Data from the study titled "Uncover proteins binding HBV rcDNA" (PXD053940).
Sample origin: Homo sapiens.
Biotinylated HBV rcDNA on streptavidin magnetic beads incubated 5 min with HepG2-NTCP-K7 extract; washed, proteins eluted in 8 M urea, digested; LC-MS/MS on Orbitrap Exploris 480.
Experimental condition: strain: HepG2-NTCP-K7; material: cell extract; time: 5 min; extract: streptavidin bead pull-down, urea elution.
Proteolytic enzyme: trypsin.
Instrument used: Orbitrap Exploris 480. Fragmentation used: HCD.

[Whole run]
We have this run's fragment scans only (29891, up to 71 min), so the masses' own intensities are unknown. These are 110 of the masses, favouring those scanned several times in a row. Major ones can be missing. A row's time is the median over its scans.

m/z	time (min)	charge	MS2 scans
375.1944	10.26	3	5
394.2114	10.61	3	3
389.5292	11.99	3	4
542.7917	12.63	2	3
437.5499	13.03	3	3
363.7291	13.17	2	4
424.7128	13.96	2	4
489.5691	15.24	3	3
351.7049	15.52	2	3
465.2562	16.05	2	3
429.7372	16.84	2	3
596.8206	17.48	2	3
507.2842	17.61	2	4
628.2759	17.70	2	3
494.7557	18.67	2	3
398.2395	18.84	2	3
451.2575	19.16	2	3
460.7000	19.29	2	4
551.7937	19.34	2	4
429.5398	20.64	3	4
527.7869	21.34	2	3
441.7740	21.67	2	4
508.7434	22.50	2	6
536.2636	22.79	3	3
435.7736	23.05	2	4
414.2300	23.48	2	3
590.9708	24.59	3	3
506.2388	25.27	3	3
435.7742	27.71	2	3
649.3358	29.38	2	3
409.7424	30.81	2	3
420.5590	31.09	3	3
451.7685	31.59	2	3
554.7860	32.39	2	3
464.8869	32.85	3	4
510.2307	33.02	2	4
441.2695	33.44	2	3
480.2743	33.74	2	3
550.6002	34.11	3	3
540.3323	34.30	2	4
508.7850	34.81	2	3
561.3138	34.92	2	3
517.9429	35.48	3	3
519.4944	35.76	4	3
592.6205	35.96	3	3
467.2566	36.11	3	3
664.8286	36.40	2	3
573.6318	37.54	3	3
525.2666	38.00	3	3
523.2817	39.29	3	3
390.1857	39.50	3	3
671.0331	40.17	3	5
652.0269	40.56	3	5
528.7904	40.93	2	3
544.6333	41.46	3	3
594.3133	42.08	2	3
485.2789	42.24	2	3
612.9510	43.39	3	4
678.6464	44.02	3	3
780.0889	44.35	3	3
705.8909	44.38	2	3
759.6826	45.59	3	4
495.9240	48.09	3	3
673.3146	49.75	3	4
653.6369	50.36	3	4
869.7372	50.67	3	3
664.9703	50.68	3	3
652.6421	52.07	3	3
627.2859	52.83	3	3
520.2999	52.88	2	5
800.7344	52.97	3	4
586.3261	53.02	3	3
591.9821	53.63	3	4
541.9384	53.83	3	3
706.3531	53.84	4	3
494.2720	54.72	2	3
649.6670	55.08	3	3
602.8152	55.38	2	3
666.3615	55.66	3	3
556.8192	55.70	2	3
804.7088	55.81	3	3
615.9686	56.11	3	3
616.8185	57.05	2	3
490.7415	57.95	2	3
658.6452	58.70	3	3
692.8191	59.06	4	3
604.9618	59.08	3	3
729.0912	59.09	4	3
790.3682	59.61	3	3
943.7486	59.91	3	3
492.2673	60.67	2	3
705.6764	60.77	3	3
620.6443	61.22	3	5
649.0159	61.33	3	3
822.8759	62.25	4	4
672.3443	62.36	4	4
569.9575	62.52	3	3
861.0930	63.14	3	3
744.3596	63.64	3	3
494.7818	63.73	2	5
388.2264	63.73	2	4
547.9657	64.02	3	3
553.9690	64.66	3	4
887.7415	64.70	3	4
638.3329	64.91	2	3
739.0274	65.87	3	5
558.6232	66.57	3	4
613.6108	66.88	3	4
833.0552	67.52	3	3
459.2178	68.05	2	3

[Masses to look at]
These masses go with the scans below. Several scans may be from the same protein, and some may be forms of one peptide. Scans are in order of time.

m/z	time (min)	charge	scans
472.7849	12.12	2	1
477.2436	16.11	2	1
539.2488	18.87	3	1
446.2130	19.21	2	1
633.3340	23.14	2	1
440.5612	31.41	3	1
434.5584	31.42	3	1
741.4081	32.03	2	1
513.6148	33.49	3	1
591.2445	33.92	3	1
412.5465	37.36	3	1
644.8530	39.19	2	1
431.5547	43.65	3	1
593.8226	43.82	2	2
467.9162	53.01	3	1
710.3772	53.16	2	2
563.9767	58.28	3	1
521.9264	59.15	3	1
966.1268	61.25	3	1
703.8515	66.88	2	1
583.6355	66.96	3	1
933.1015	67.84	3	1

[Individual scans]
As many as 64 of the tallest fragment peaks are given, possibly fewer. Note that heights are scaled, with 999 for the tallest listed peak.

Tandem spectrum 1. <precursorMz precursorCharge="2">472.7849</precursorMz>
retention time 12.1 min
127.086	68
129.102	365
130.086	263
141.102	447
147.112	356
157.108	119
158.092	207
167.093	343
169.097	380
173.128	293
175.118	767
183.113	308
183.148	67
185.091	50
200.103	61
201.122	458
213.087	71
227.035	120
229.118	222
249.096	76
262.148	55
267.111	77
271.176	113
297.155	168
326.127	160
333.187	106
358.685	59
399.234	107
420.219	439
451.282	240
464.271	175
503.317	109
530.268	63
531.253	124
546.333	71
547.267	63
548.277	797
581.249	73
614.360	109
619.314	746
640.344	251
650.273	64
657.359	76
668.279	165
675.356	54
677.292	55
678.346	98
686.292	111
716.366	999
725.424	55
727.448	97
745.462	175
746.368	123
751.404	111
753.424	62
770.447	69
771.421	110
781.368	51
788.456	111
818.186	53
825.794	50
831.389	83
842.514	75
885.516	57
Annotated peaks:
175.12,y1
546.33,y4
788.46,y6
399.23,b3
657.36,b5
770.45,b6
157.11,y1-H2O
158.09,y1-NH3
271.18,y2-NH3
771.42,y6-NH3
640.34,b5-NH3
753.42,b6-NH3
464.27,prec-NH3(2+)
Candidates, best first:
1. RLESK(+43.01)IR, probability 0.90
From: Keratin, type I cytoskeletal 18 (KRT18, P05783) (or a close relative)

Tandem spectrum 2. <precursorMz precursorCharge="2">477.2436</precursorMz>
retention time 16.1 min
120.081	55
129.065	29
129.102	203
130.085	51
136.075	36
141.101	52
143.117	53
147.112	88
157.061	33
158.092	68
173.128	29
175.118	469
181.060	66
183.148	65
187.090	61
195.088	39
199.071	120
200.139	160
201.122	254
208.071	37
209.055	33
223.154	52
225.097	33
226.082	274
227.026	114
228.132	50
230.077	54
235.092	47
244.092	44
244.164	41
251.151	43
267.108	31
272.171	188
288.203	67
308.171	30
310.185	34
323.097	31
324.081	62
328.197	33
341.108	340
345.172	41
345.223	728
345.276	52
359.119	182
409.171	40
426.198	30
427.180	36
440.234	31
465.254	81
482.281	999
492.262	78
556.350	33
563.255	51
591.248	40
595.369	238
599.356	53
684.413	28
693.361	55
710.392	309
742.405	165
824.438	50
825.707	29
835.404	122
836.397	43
Annotated peaks:
175.12,y1
288.20,y2
345.22,y3
482.28,y4
595.37,y5
710.39,y6
824.44,y7
244.09,b2
359.12,b3
158.09,y1-NH3
328.20,y3-NH3
465.25,y4-NH3
693.36,y6-NH3
226.08,b2-H2O
341.11,b3-H2O
591.25,b5-H2O
195.09,internal HG
223.15,internal IH-CO
230.08,internal ND
251.15,internal IH
308.17,internal IHG
Candidates, best first:
1. ENDIHGLR, probability 0.99
From: Keratin, type I cytoskeletal 18 (KRT18, P05783) (or a close relative)

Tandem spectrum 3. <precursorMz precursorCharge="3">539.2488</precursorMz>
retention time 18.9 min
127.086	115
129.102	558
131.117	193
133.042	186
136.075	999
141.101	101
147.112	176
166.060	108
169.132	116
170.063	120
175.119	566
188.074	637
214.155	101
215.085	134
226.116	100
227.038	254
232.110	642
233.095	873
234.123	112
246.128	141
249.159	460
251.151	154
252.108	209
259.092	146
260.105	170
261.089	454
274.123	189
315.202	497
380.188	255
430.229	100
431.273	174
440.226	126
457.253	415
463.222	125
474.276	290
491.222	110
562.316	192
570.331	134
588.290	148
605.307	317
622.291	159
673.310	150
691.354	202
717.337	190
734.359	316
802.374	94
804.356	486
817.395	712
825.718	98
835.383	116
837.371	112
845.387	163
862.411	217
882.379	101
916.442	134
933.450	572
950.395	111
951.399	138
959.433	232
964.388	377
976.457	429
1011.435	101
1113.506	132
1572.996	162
Annotated peaks:
175.12,y1
474.28,y3
605.31,y4
734.36,y5
862.41,y6
976.46,y7
1113.51,y8
261.09,b2
882.38,b7
1011.44,b8
457.25,y3-NH3
588.29,y4-NH3
717.34,y5-NH3
845.39,y6-NH3
959.43,y7-NH3
233.10,a2
380.19,internal ELH
Candidates, best first:
1. MEELHNQEMQK(+43.01)R, probability 0.90
From: Splicing factor, proline- and glutamine-rich (SFPQ, P23246)

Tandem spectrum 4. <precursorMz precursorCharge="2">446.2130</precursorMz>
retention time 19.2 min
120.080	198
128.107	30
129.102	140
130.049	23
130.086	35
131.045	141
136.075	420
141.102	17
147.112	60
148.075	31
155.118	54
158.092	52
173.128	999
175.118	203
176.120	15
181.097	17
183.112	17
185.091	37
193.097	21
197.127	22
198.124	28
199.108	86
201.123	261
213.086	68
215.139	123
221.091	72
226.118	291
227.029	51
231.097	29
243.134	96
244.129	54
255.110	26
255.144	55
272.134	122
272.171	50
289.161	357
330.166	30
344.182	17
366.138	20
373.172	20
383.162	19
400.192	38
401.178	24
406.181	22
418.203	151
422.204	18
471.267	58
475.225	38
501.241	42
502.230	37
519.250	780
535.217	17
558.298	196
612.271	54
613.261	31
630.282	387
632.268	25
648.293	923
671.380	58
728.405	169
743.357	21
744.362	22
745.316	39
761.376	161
Annotated peaks:
175.12,y1
289.16,y2
418.20,y3
519.25,y4
648.29,y5
761.38,y6
131.05,b1
244.13,b2
373.17,b3
158.09,y1-NH3
272.13,y2-NH3
400.19,y3-H2O
401.18,y3-NH3
501.24,y4-H2O
502.23,y4-NH3
630.28,y5-H2O
226.12,b2-H2O
213.09,internal ET-H2O
215.14,internal LE-CO
231.10,internal ET
243.13,internal LE
344.18,internal LET
176.12,y1 13C
Candidates, best first:
1. (+43.01)-SLETENR, probability 0.90
From: Keratin, type I cytoskeletal 18 (KRT18, P05783) (or a close relative)

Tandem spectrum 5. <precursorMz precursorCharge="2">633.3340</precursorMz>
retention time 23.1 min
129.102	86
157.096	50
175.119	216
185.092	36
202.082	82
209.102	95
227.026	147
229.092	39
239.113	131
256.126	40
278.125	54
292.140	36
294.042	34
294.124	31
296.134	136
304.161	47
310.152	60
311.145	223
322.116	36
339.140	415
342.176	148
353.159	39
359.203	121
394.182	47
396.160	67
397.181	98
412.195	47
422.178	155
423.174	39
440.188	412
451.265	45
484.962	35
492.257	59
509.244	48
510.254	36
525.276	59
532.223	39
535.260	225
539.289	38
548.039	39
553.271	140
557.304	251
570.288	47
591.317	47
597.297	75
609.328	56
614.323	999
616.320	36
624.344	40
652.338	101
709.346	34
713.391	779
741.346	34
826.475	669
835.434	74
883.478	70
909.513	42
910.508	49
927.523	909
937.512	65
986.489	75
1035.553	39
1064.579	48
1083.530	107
Annotated peaks:
175.12,y1
359.20,y3
557.30,y5
614.32,y6
713.39,y7
826.48,y8
927.52,y9
1064.58,y10
202.08,b2
339.14,b3
440.19,b4
553.27,b5
652.34,b6
342.18,y3-NH3
539.29,y5-H2O
597.30,y6-NH3
909.51,y9-H2O
422.18,b4-H2O
535.26,b5-H2O
311.15,a3
412.20,a4
525.28,a5
624.34,a6
129.10,internal VG-CO
157.10,internal VG
185.09,internal PS
209.10,internal AH
239.11,internal HT
256.13,internal GPT
292.14,internal AHT-H2O
310.15,internal AHT
451.27,internal HTLV
Candidates, best first:
1. (+43.01)-SAHTLVGPTPSR, probability 0.90
From: Isoform 3 of Treacle protein (TCOF1, Q13428-3)

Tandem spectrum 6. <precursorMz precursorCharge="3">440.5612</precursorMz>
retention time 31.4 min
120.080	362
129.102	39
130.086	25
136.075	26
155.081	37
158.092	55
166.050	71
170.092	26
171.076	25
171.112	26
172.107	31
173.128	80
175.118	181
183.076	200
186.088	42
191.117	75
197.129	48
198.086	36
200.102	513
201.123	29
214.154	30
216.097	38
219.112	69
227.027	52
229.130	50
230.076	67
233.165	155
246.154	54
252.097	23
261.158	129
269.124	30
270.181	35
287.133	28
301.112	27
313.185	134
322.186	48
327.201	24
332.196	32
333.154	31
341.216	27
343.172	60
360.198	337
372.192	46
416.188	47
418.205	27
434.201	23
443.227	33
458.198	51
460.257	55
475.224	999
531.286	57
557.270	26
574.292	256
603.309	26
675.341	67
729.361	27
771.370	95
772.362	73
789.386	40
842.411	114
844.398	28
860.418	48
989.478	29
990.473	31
Annotated peaks:
175.12,y1
246.15,y2
360.20,y3
475.22,y4
574.29,y5
675.34,y6
789.39,y7
860.42,y8
200.10,b2
313.19,b3
460.26,b4
531.29,b5
158.09,y1-NH3
229.13,y2-NH3
343.17,y3-NH3
458.20,y4-NH3
557.27,y5-NH3
771.37,y7-H2O
772.36,y7-NH3
842.41,y8-H2O
989.48,y9-H2O
183.08,b2-NH3
443.23,b4-NH3
729.36,b7-NH3
172.11,a2
173.13,internal TV-CO
186.09,internal AN
191.12,internal FA-CO
198.09,internal NT-H2O
201.12,internal TV
216.10,internal NT
219.11,internal FA
230.08,internal DN
233.17,internal IF-CO
261.16,internal IF
269.12,internal ANT-H2O
287.13,internal ANT
301.11,internal DNA
332.20,internal IFA
333.15,internal FAN
434.20,internal FANT
120.08,Imm-F
990.47,y9-H2O 13C
Candidates, best first:
1. AQIFANTVDNAR, probability 0.99
From: Keratin, type I cytoskeletal 18 (KRT18, P05783) (or a close relative)

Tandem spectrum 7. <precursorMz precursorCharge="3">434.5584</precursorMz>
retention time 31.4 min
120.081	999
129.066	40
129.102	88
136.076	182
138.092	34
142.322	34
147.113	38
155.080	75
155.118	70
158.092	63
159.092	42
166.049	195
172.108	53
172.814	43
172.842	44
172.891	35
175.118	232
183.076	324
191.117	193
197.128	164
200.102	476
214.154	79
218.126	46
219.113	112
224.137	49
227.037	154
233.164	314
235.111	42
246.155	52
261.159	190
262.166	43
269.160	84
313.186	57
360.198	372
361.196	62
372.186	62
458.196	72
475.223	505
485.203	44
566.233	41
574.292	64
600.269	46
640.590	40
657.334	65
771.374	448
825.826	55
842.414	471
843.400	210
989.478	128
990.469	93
Compared with scan 6, this peptide measures about 18.01 Da lighter. Shared peaks include scan 6's b2, b3, y1, y2, y3, y4 and y5. Moved by the same mass: that scan's y6 to 657.33, y7 to 771.37, y8 to 842.41.
Annotated peaks:
175.12,y1
246.16,y2
360.20,y3
475.22,y4
574.29,y5
657.33,y6
771.37,y7
842.41,y8
989.48,y9
200.10,b2
313.19,b3
158.09,y1-NH3
458.20,y4-NH3
183.08,b2-NH3
172.11,a2
191.12,internal FA-CO
219.11,internal FA
233.16,internal IF-CO
261.16,internal IF
120.08,Imm-F
Candidates, best first:
1. AQIFANT(-18.01)VDNAR, probability 0.90
From: Keratin, type I cytoskeletal 18 (KRT18, P05783) (or a close relative)

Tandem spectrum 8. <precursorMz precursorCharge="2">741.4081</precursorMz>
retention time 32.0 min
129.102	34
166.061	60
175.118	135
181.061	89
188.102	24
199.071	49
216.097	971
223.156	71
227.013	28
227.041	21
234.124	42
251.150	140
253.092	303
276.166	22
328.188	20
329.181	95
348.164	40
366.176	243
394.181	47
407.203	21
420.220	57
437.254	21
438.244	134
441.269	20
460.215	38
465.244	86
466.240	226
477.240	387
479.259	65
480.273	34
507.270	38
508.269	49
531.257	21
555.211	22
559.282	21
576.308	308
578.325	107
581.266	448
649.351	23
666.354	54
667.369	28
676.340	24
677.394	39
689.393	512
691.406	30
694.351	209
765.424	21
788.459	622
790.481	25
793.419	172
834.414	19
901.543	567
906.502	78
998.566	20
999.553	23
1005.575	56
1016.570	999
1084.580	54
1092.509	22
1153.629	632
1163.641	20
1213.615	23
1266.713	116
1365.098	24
Annotated peaks:
175.12,y1
276.17,y2
420.22,y4
477.24,y5
576.31,y6
689.39,y7
788.46,y8
901.54,y9
1016.57,y10
1153.63,y11
1266.71,y12
216.10,b2
329.18,b3
466.24,b4
581.27,b5
694.35,b6
793.42,b7
906.50,b8
1005.58,b9
460.22,y5-NH3
559.28,y6-NH3
998.57,y10-H2O
999.55,y10-NH3
199.07,b2-NH3
676.34,b6-H2O
188.10,a2
438.24,a4
666.35,a6
765.42,a7
223.16,internal IH-CO
251.15,internal IH
253.09,internal HD
328.19,internal DIV
366.18,internal IHD
441.27,internal DIVL
465.24,internal HDIV
479.26,internal IHDI
Candidates, best first:
1. SQIHDIVLVGGSTR, probability 0.99
From: Heat shock cognate 71 kDa protein (HSPA8, P11142)

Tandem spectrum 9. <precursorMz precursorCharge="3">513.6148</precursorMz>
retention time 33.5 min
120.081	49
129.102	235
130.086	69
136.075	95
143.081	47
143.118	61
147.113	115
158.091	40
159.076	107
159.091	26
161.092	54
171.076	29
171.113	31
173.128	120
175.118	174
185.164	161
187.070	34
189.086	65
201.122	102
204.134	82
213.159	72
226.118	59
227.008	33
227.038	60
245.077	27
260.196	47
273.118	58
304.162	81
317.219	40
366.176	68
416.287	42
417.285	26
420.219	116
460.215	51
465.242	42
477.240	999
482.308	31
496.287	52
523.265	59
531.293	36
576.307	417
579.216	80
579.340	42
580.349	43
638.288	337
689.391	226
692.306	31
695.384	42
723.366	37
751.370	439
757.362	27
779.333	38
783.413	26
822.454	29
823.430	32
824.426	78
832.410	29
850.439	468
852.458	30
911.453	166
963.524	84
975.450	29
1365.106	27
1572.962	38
Relative to scan 8, this peptide measures about 57.02 Da heavier. Shared peaks include scan 8's y1, y4, y5, y6 and y7. Moved by the same mass: that scan's b2 to 273.12, b4 to 523.27, b5 to 638.29, b6 to 751.37, b7 to 850.44.
Annotated peaks:
175.12,y1
420.22,y4
477.24,y5
576.31,y6
689.39,y7
273.12,b2
523.27,b4
638.29,b5
751.37,b6
850.44,b7
963.52,b8
158.09,y1-NH3
460.22,y5-NH3
161.09,internal ST-CO
171.08,internal ST-H2O
185.16,internal IV-CO
189.09,internal ST
213.16,internal IV
366.18,internal IHD
465.24,internal HDIV
Candidates, best first:
1. (+57.02)-SQIHDIVLVGGSTR, probability 0.70
2. none of these, probability 0.30
From: Heat shock cognate 71 kDa protein (HSPA8, P11142), if the peptide is right

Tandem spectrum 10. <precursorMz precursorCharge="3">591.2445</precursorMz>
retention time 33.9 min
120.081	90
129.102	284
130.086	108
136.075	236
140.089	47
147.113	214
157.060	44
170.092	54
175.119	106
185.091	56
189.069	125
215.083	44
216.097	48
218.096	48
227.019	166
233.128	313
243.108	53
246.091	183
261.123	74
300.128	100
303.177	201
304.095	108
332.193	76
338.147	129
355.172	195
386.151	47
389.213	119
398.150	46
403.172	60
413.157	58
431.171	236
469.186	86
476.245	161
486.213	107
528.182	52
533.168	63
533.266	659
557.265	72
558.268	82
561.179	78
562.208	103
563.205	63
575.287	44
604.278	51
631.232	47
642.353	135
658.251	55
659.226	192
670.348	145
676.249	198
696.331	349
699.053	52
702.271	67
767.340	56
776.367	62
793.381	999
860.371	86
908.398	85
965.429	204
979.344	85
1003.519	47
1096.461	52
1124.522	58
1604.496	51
Annotated peaks:
147.11,y1
332.19,y3
389.21,y4
476.25,y5
533.27,y6
696.33,y7
793.38,y8
908.40,y9
965.43,y10
1096.46,y11
189.07,b2
246.09,b3
431.17,b6
562.21,b7
676.25,b8
979.34,b11
129.10,y1-H2O
130.09,y1-NH3
776.37,y8-NH3
413.16,b6-H2O
658.25,b8-H2O
659.23,b8-NH3
218.10,a3
403.17,a6
233.13,internal PY-CO
243.11,internal GGQ
261.12,internal PY
304.10,internal MGD
136.08,Imm-Y
Candidates, best first:
1. MGGGGAMNMGDPYGSGGQK, probability 0.99
From: Splicing factor, proline- and glutamine-rich (SFPQ, P23246)

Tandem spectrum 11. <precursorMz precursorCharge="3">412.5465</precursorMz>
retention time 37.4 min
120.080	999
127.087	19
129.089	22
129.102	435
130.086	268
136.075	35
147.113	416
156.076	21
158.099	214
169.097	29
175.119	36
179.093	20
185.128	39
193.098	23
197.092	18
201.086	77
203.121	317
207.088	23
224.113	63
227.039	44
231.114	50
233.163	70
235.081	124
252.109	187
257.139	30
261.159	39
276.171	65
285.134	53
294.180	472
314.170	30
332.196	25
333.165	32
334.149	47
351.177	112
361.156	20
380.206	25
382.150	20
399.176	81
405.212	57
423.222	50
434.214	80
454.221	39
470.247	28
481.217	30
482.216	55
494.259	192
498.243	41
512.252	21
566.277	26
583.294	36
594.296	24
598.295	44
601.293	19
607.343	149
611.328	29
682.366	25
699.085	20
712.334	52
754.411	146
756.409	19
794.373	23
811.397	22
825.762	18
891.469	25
Annotated peaks:
147.11,y1
294.18,y2
423.22,y3
494.26,y4
607.34,y5
754.41,y6
891.47,y7
231.11,b2
482.22,b4
129.10,y1-H2O
130.09,y1-NH3
276.17,y2-H2O
405.21,y3-H2O
203.12,a2
454.22,a4
185.13,internal IA
201.09,internal AE
224.11,internal NH-CO
233.16,internal FI-CO
252.11,internal NH
257.14,internal HF-CO
261.16,internal FI
285.13,internal HF
314.17,internal IAE
332.20,internal FIA
351.18,internal VNH
399.18,internal NHF
498.24,internal VNHF
120.08,Imm-F
Candidates, best first:
1. MVNHFIAEFK, probability 0.99
From: Heat shock cognate 71 kDa protein (HSPA8, P11142)

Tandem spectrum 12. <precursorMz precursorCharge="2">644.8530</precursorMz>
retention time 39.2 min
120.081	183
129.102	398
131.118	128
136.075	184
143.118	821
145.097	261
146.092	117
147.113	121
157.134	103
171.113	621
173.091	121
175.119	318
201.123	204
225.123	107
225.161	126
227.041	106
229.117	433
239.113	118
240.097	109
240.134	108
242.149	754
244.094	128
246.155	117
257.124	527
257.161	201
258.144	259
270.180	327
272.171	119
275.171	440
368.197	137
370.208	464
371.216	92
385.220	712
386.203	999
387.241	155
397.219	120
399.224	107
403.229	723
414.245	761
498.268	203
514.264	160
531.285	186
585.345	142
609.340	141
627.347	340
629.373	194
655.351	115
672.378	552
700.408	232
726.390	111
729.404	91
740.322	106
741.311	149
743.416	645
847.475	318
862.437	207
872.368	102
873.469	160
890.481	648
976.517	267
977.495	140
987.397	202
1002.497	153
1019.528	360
Annotated peaks:
175.12,y1
246.16,y2
414.25,y4
585.35,y5
672.38,y6
743.42,y7
890.48,y8
1019.53,y9
171.11,b2
270.18,b3
399.22,b4
397.22,y4-NH3
655.35,y6-NH3
726.39,y7-NH3
1002.50,y9-NH3
143.12,a2
240.13,internal PAA
120.08,Imm-F
Candidates, best first:
1. GIVEFASK(+43.01)PAAR, probability 0.90
From: Splicing factor, proline- and glutamine-rich (SFPQ, P23246)

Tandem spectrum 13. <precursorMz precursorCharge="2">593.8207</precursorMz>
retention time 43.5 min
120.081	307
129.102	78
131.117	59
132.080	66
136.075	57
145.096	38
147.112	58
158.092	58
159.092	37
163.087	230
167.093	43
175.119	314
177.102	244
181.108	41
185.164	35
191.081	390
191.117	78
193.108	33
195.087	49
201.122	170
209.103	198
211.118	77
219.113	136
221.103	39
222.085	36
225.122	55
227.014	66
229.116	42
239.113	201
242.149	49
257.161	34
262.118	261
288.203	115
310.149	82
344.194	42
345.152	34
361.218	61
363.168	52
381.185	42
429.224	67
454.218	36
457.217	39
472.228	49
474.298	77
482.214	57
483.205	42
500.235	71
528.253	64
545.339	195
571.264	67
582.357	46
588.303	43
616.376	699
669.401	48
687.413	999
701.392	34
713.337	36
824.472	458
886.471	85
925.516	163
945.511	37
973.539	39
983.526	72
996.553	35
Annotated peaks:
175.12,y1
361.22,y3
474.30,y4
545.34,y5
616.38,y6
687.41,y7
824.47,y8
925.52,y9
996.55,y10
191.08,b1
262.12,b2
363.17,b3
571.26,b5
713.34,b7
158.09,y1-NH3
257.16,y2-NH3
344.19,y3-NH3
669.40,y7-H2O
345.15,b3-H2O
482.21,b4-H2O
163.09,a1
181.11,internal HA-CO
201.12,internal LS
209.10,internal HA
211.12,internal TH-CO
221.10,internal TH-H2O
239.11,internal TH
310.15,internal ATH
381.19,internal ATHA
120.08,Imm-F
Candidates, best first:
1. (+43.01)-FATHAAALSVR, probability 0.90
From: Splicing factor, proline- and glutamine-rich (SFPQ, P23246)

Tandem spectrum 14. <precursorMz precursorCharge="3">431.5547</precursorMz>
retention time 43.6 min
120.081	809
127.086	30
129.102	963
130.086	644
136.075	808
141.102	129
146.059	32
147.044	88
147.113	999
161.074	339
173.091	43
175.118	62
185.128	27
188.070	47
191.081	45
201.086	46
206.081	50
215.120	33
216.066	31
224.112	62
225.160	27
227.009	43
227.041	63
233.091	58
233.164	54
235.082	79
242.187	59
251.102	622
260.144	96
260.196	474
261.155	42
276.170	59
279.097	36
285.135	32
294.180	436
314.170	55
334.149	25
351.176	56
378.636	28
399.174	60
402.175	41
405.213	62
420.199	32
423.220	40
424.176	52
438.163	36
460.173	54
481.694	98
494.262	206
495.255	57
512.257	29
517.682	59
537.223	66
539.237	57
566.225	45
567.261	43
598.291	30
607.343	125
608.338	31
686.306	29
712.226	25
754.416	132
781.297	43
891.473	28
Compared with scan 11, this peptide measures about 57.02 Da heavier. The peaks in common include that scan's y1, y2, y3, y4, y5, y6 and y7. Shifted by that mass: that scan's b4 to 539.24.
Annotated peaks:
147.11,y1
294.18,y2
423.22,y3
494.26,y4
607.34,y5
754.42,y6
891.47,y7
402.18,b3
539.24,b4
686.31,b5
129.10,y1-H2O
130.09,y1-NH3
276.17,y2-H2O
405.21,y3-H2O
161.07,a1
260.14,a2
173.09,internal AE-CO
185.13,internal IA
201.09,internal AE
285.14,internal HF
314.17,internal IAE
351.18,internal VNH
399.17,internal NHF
512.26,internal NHFI
120.08,Imm-F
Candidates, best first:
1. (+57.02)-MVNHFIAEFK, probability 0.70
2. none of these, probability 0.30
From: Heat shock cognate 71 kDa protein (HSPA8, P11142), if the peptide is right

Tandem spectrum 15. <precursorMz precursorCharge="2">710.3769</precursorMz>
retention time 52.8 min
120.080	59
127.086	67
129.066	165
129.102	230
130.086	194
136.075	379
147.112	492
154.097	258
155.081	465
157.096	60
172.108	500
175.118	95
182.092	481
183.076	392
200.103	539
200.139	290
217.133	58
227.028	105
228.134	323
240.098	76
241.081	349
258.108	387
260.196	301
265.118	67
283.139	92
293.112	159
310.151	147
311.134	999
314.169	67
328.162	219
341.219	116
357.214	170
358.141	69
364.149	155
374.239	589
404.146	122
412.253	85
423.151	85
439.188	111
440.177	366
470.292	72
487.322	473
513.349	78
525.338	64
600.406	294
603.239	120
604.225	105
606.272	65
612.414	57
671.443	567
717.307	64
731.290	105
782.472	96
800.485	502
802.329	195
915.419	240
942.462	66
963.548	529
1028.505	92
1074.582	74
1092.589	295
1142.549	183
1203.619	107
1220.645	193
Annotated peaks:
147.11,y1
260.20,y2
374.24,y3
487.32,y4
600.41,y5
671.44,y6
800.49,y7
963.55,y8
1092.59,y9
1220.65,y10
200.10,b2
328.16,b3
129.10,y1-H2O
130.09,y1-NH3
357.21,y3-NH3
470.29,y4-NH3
782.47,y7-H2O
1074.58,y9-H2O
1203.62,y10-NH3
182.09,b2-H2O
183.08,b2-NH3
310.15,b3-H2O
311.13,b3-NH3
439.19,b4-H2O
440.18,b4-NH3
603.24,b5-NH3
731.29,b6-H2O
802.33,b7-H2O
915.42,b8-H2O
1028.51,b9-H2O
1142.55,b10-H2O
172.11,a2
200.14,internal LN-CO
228.13,internal LN
240.10,internal QE-H2O
258.11,internal QE
265.12,internal EY-CO
293.11,internal EY
314.17,internal EAL
341.22,internal LLN
364.15,internal YEA
412.25,internal ALLN
136.08,Imm-Y
Candidates, best first:
1. QAQEYEALLNIK, probability 0.99
From: Keratin, type I cytoskeletal 18 (KRT18, P05783) (or a close relative)

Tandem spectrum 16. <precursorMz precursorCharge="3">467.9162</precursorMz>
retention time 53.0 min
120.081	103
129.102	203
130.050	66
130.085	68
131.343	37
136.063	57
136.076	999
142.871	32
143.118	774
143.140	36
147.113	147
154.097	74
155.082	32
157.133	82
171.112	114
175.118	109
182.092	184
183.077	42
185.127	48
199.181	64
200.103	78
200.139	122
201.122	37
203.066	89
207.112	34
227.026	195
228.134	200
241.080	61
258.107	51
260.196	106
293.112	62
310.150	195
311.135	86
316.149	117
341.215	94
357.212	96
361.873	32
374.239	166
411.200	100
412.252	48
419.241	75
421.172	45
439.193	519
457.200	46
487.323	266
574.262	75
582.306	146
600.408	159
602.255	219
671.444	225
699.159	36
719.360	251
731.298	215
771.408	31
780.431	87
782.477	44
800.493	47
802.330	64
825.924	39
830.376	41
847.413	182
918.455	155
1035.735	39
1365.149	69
Compared with scan 15, the neutral mass is about 18.01 Da lighter. Shared peaks include scan 15's b2, y1, y2, y3, y4, y5 and y6. Moved by the same mass: that scan's y7 to 782.48.
Annotated peaks:
147.11,y1
260.20,y2
374.24,y3
487.32,y4
600.41,y5
671.44,y6
782.48,y7
200.10,b2
457.20,b4
731.30,b6
802.33,b7
129.10,y1-H2O
130.09,y1-NH3
357.21,y3-NH3
182.09,b2-H2O
183.08,b2-NH3
310.15,b3-H2O
311.14,b3-NH3
439.19,b4-H2O
602.26,b5-H2O
157.13,internal AL-CO
185.13,internal AL
200.14,internal LN-CO
228.13,internal LN
258.11,internal QE
293.11,internal EY
341.22,internal LLN
412.25,internal ALLN
421.17,internal QEY
136.08,Imm-Y
Candidates, best first:
1. QAQEYE(-18.01)ALLNIK, probability 0.65
2. QAQE(-18.01)YEALLNIK, probability 0.20
3. none of these, probability 0.15
These differ only in where the modification sits.
From: Keratin, type I cytoskeletal 18 (KRT18, P05783) (or a close relative)

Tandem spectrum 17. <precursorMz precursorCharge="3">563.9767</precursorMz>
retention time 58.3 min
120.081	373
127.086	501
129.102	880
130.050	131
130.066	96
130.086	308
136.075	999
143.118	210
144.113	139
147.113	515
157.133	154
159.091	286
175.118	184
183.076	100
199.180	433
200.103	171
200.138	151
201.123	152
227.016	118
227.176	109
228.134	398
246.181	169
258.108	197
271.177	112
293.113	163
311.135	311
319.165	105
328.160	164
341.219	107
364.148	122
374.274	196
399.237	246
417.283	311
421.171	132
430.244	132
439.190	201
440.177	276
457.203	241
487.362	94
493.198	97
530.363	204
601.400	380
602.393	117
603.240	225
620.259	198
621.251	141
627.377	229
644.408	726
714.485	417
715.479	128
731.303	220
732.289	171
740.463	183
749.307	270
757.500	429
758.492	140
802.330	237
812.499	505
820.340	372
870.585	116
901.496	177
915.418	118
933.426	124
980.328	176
Against scan 15, the neutral mass is about 270.17 Da heavier. Shared peaks include that scan's b2, b3 and y1. Moved by the same mass: scan 15's y2 to 530.36 (y4 here), y3 to 644.41 (y5 here), y4 to 757.50 (y6 here), y5 to 870.59 (y7 here).
Annotated peaks:
147.11,y1
246.18,y2
417.28,y3
530.36,y4
644.41,y5
757.50,y6
870.59,y7
200.10,b2
328.16,b3
457.20,b4
620.26,b5
749.31,b6
820.34,b7
933.43,b8
129.10,y1-H2O
130.09,y1-NH3
627.38,y5-NH3
740.46,y6-NH3
183.08,b2-NH3
311.14,b3-NH3
439.19,b4-H2O
440.18,b4-NH3
603.24,b5-NH3
731.30,b6-H2O
732.29,b6-NH3
802.33,b7-H2O
915.42,b8-H2O
199.18,internal LL-CO
200.14,internal LN-CO
227.18,internal LL
228.13,internal LN
258.11,internal QE
271.18,internal K(+43.01)V
293.11,internal EY
341.22,internal LLN
364.15,internal YEA
399.24,internal NIK(+43.01)
421.17,internal QEY
136.08,Imm-Y
Candidates, best first:
1. QAQEYEALLNIK(+43.01)VK, probability 0.90
From: Keratin, type I cytoskeletal 18 (KRT18, P05783) (or a close relative)

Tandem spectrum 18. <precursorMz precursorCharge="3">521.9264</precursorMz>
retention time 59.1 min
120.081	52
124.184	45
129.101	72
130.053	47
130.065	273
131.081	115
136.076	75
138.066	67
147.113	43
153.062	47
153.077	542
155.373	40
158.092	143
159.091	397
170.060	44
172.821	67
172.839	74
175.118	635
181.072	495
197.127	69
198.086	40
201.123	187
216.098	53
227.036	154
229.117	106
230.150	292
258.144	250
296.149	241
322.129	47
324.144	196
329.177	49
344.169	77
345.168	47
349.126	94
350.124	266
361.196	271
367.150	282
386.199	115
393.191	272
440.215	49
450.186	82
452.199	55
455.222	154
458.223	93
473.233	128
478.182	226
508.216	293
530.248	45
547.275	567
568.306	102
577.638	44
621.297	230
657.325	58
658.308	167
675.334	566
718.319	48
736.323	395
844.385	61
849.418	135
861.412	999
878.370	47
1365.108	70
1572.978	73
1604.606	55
Annotated peaks:
175.12,y1
393.19,y3
508.22,y4
621.30,y5
736.32,y6
849.42,y7
258.14,b2
386.20,b3
473.23,b4
158.09,y1-NH3
718.32,y6-H2O
455.22,b4-H2O
568.31,b5-H2O
131.08,a1
230.15,a2
458.22,internal QSLE
Candidates, best first:
1. (+57.02)-TVQSLEIDLDSMR, probability 0.65
2. none of these, probability 0.35
From: Keratin, type I cytoskeletal 18 (KRT18, P05783) (or a close relative), if the peptide is right

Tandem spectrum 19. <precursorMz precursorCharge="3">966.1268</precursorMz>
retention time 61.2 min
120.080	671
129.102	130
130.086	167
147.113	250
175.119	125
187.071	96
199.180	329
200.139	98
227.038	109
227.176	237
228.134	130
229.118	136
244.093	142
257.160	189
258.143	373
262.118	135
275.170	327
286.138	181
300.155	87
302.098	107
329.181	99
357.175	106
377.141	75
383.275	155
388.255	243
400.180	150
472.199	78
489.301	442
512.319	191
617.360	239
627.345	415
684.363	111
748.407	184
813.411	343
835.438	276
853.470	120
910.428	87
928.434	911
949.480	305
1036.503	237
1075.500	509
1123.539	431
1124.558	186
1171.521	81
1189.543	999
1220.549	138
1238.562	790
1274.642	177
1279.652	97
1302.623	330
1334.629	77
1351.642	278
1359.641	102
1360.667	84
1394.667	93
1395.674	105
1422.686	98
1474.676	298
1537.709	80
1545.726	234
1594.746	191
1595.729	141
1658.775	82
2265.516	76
Annotated peaks:
147.11,y1
275.17,y2
388.26,y3
489.30,y4
617.36,y5
748.41,y6
835.44,y7
949.48,y8
1036.50,y9
1123.54,y10
1238.56,y11
1351.64,y12
1422.69,y13
1537.71,y14
1594.75,y15
383.28,b3
512.32,b4
627.35,b5
684.36,b6
813.41,b7
928.43,b8
1075.50,b9
1189.54,b10
1302.62,b11
1359.64,b12
1474.68,b13
1545.73,b14
129.10,y1-H2O
130.09,y1-NH3
257.16,y2-H2O
258.14,y2-NH3
1220.55,y11-H2O
1334.63,y12-NH3
910.43,b8-H2O
1171.52,b10-H2O
1274.64,a11
187.07,internal GE
199.18,internal LL-CO
200.14,internal NL-CO
227.18,internal LL
228.13,internal NL
229.12,internal LD
244.09,internal GDA
262.12,internal FN
286.14,internal LGD
300.16,internal DAL
302.10,internal EDG
357.18,internal LGDA
377.14,internal DFN
400.18,internal NLGD
120.08,Imm-F
Candidates, best first:
1. RLLEDGEDFNLGDALDSSNSMQTIQK, probability 0.99
From: Keratin, type I cytoskeletal 18 (KRT18, P05783) (or a close relative)

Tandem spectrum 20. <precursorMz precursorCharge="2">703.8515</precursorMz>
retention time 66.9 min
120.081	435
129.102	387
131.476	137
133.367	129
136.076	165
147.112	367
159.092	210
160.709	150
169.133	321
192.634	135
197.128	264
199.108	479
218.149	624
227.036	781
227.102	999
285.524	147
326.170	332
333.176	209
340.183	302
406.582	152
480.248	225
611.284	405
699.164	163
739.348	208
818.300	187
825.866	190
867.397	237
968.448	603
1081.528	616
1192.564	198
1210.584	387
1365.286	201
Annotated peaks:
147.11,y1
218.15,y2
333.18,y3
480.25,y4
611.28,y5
739.35,y6
867.40,y7
968.45,y8
1081.53,y9
1210.58,y10
197.13,b2
326.17,b3
129.10,y1-H2O
1192.56,y10-H2O
169.13,a2
199.11,internal PE-CO
227.10,internal PE
340.18,internal PEL
120.08,Imm-F
Candidates, best first:
1. VPELTQQMFDAK, probability 0.99
From: Tubulin beta-4B chain (TUBB4B, P68371) (or a close relative)

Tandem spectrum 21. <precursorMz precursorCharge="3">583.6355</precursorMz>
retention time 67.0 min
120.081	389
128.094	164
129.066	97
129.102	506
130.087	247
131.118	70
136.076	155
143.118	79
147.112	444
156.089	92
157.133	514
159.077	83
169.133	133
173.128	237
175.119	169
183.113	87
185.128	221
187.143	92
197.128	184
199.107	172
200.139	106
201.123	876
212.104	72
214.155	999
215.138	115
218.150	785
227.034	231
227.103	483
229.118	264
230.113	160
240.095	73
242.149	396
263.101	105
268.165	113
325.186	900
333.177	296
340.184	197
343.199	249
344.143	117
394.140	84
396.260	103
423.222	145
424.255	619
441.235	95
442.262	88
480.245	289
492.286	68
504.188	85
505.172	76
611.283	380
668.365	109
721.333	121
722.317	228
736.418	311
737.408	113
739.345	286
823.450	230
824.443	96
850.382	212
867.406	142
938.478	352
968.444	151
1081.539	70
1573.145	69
Compared with scan 20, the neutral mass is about 342.20 Da heavier. Recurring here: that scan's y2, y3, y4, y5, y6, y7, y8 and y9. Moved by the same mass: scan 20's b3 to 668.37 (b6 here).
Annotated peaks:
147.11,y1
218.15,y2
333.18,y3
480.25,y4
611.28,y5
739.35,y6
867.41,y7
968.44,y8
1081.54,y9
129.07,b1
242.15,b2
343.20,b3
442.26,b4
668.37,b6
129.10,y1-H2O
130.09,y1-NH3
200.14,y2-H2O
201.12,y2-NH3
721.33,y6-H2O
722.32,y6-NH3
850.38,y7-NH3
325.19,b3-H2O
424.26,b4-H2O
214.16,a2
169.13,internal VP-CO
187.14,internal LT-CO
197.13,internal VP
199.11,internal PE-CO
212.10,internal TQ-H2O
215.14,internal LT
227.10,internal PE
230.11,internal TQ
263.10,internal FD
340.18,internal PEL
394.14,internal MFD
441.24,internal PELT
120.08,Imm-F
Candidates, best first:
1. (+57.02)-ALTVPELTQQMFDAK, probability 0.90
From: Tubulin beta-4B chain (TUBB4B, P68371) (or a close relative)

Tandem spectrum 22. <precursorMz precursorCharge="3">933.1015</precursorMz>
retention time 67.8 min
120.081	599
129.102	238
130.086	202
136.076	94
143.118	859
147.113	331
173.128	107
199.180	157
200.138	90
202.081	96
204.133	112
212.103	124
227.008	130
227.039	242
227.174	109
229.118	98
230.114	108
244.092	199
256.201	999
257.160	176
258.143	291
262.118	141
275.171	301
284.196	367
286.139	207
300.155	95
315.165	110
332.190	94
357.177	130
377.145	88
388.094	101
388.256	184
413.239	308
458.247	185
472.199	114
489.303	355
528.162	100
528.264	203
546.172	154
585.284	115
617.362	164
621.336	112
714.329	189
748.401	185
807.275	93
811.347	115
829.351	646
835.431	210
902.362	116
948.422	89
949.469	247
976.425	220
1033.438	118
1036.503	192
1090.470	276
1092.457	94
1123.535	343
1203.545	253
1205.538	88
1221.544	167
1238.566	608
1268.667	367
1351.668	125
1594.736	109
Relative to scan 19, this peptide measures about 99.08 Da lighter. Shared peaks include scan 19's y5, y6, y7, y8, y9, y10, y11 and y15. Shifted by that mass: scan 19's b3 to 284.20 (b2 here), b4 to 413.24 (b3 here), b5 to 528.26 (b4 here), b6 to 585.28 (b5 here), b7 to 714.33 (b6 here).
Annotated peaks:
147.11,y1
275.17,y2
388.26,y3
489.30,y4
617.36,y5
748.40,y6
835.43,y7
949.47,y8
1036.50,y9
1123.54,y10
1238.57,y11
1594.74,y15
284.20,b2
413.24,b3
528.26,b4
585.28,b5
714.33,b6
829.35,b7
976.43,b8
1090.47,b9
1203.55,b10
129.10,y1-H2O
130.09,y1-NH3
257.16,y2-H2O
258.14,y2-NH3
1221.54,y11-NH3
811.35,b7-H2O
143.12,a1
256.20,a2
202.08,internal SN
212.10,internal QT-H2O
229.12,internal LD
230.11,internal QT
244.09,internal GDA
262.12,internal FN
286.14,internal LGD
300.16,internal DAL
357.18,internal LGDA
377.15,internal DFN
120.08,Imm-F
Candidates, best first:
1. (+57.02)-LLEDGEDFNLGDALDSSNSMQTIQK, probability 0.70
2. none of these, probability 0.30
From: Keratin, type I cytoskeletal 18 (KRT18, P05783) (or a close relative), if the peptide is right

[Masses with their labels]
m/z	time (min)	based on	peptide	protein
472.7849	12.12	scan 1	RLESK(+43.01)IR	KRT18 (or a close relative)
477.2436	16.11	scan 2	ENDIHGLR	KRT18 (or a close relative)
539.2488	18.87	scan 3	MEELHNQEMQK(+43.01)R	SFPQ
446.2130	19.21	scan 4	(+43.01)-SLETENR	KRT18 (or a close relative)
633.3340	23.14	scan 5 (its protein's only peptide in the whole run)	(+43.01)-SAHTLVGPTPSR	TCOF1 (rests on one peptide)
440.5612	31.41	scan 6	AQIFANTVDNAR	KRT18 (or a close relative)
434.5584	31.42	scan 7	AQIFANT(-18.01)VDNAR	KRT18 (or a close relative)
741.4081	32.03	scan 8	SQIHDIVLVGGSTR	HSPA8
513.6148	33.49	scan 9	(+57.02)-SQIHDIVLVGGSTR (uncertain)	HSPA8, if the peptide is right
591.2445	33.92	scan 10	MGGGGAMNMGDPYGSGGQK	SFPQ
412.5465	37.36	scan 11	MVNHFIAEFK	HSPA8
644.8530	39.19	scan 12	GIVEFASK(+43.01)PAAR	SFPQ
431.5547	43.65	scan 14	(+57.02)-MVNHFIAEFK (uncertain)	HSPA8, if the peptide is right
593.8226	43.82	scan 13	(+43.01)-FATHAAALSVR	SFPQ
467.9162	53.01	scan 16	QAQEYE(-18.01)ALLNIK (site uncertain)	KRT18 (or a close relative)
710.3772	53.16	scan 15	QAQEYEALLNIK	KRT18 (or a close relative)
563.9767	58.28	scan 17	QAQEYEALLNIK(+43.01)VK	KRT18 (or a close relative)
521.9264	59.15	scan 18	(+57.02)-TVQSLEIDLDSMR (uncertain)	KRT18 (or a close relative), if the peptide is right
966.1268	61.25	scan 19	RLLEDGEDFNLGDALDSSNSMQTIQK	KRT18 (or a close relative)
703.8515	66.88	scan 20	VPELTQQMFDAK	TUBB4B (or a close relative)
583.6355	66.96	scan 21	(+57.02)-ALTVPELTQQMFDAK	TUBB4B (or a close relative)
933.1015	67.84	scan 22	(+57.02)-LLEDGEDFNLGDALDSSNSMQTIQK (uncertain)	KRT18 (or a close relative), if the peptide is right

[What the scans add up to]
- Scans 1, 2, 4, 6, 7, 15, 16, 17 and 19: 7 peptides of Keratin, type I cytoskeletal 18 (KRT18, P05783). These scans cover residues 100-113, 138-149, 179-186, 359-372 and 382-407 of its 430 residues. Scans 18 and 22 may belong here too.
- Scans 3, 10, 12 and 13: 4 peptides of Splicing factor, proline- and glutamine-rich (SFPQ, P23246). These scans cover residues 366-376, 414-425, 549-560 and 612-630 of its 707 residues.
- Scans 8 and 11: 2 peptides of Heat shock cognate 71 kDa protein (HSPA8, P11142). These scans cover residues 237-246 and 329-342 of its 646 residues. Scans 9 and 14 may belong here too.
- Scans 20 and 21: 2 peptides of Tubulin beta-4B chain (TUBB4B, P68371). These scans cover residues 283-297 of its 445 residues. Each could also come from a close relative.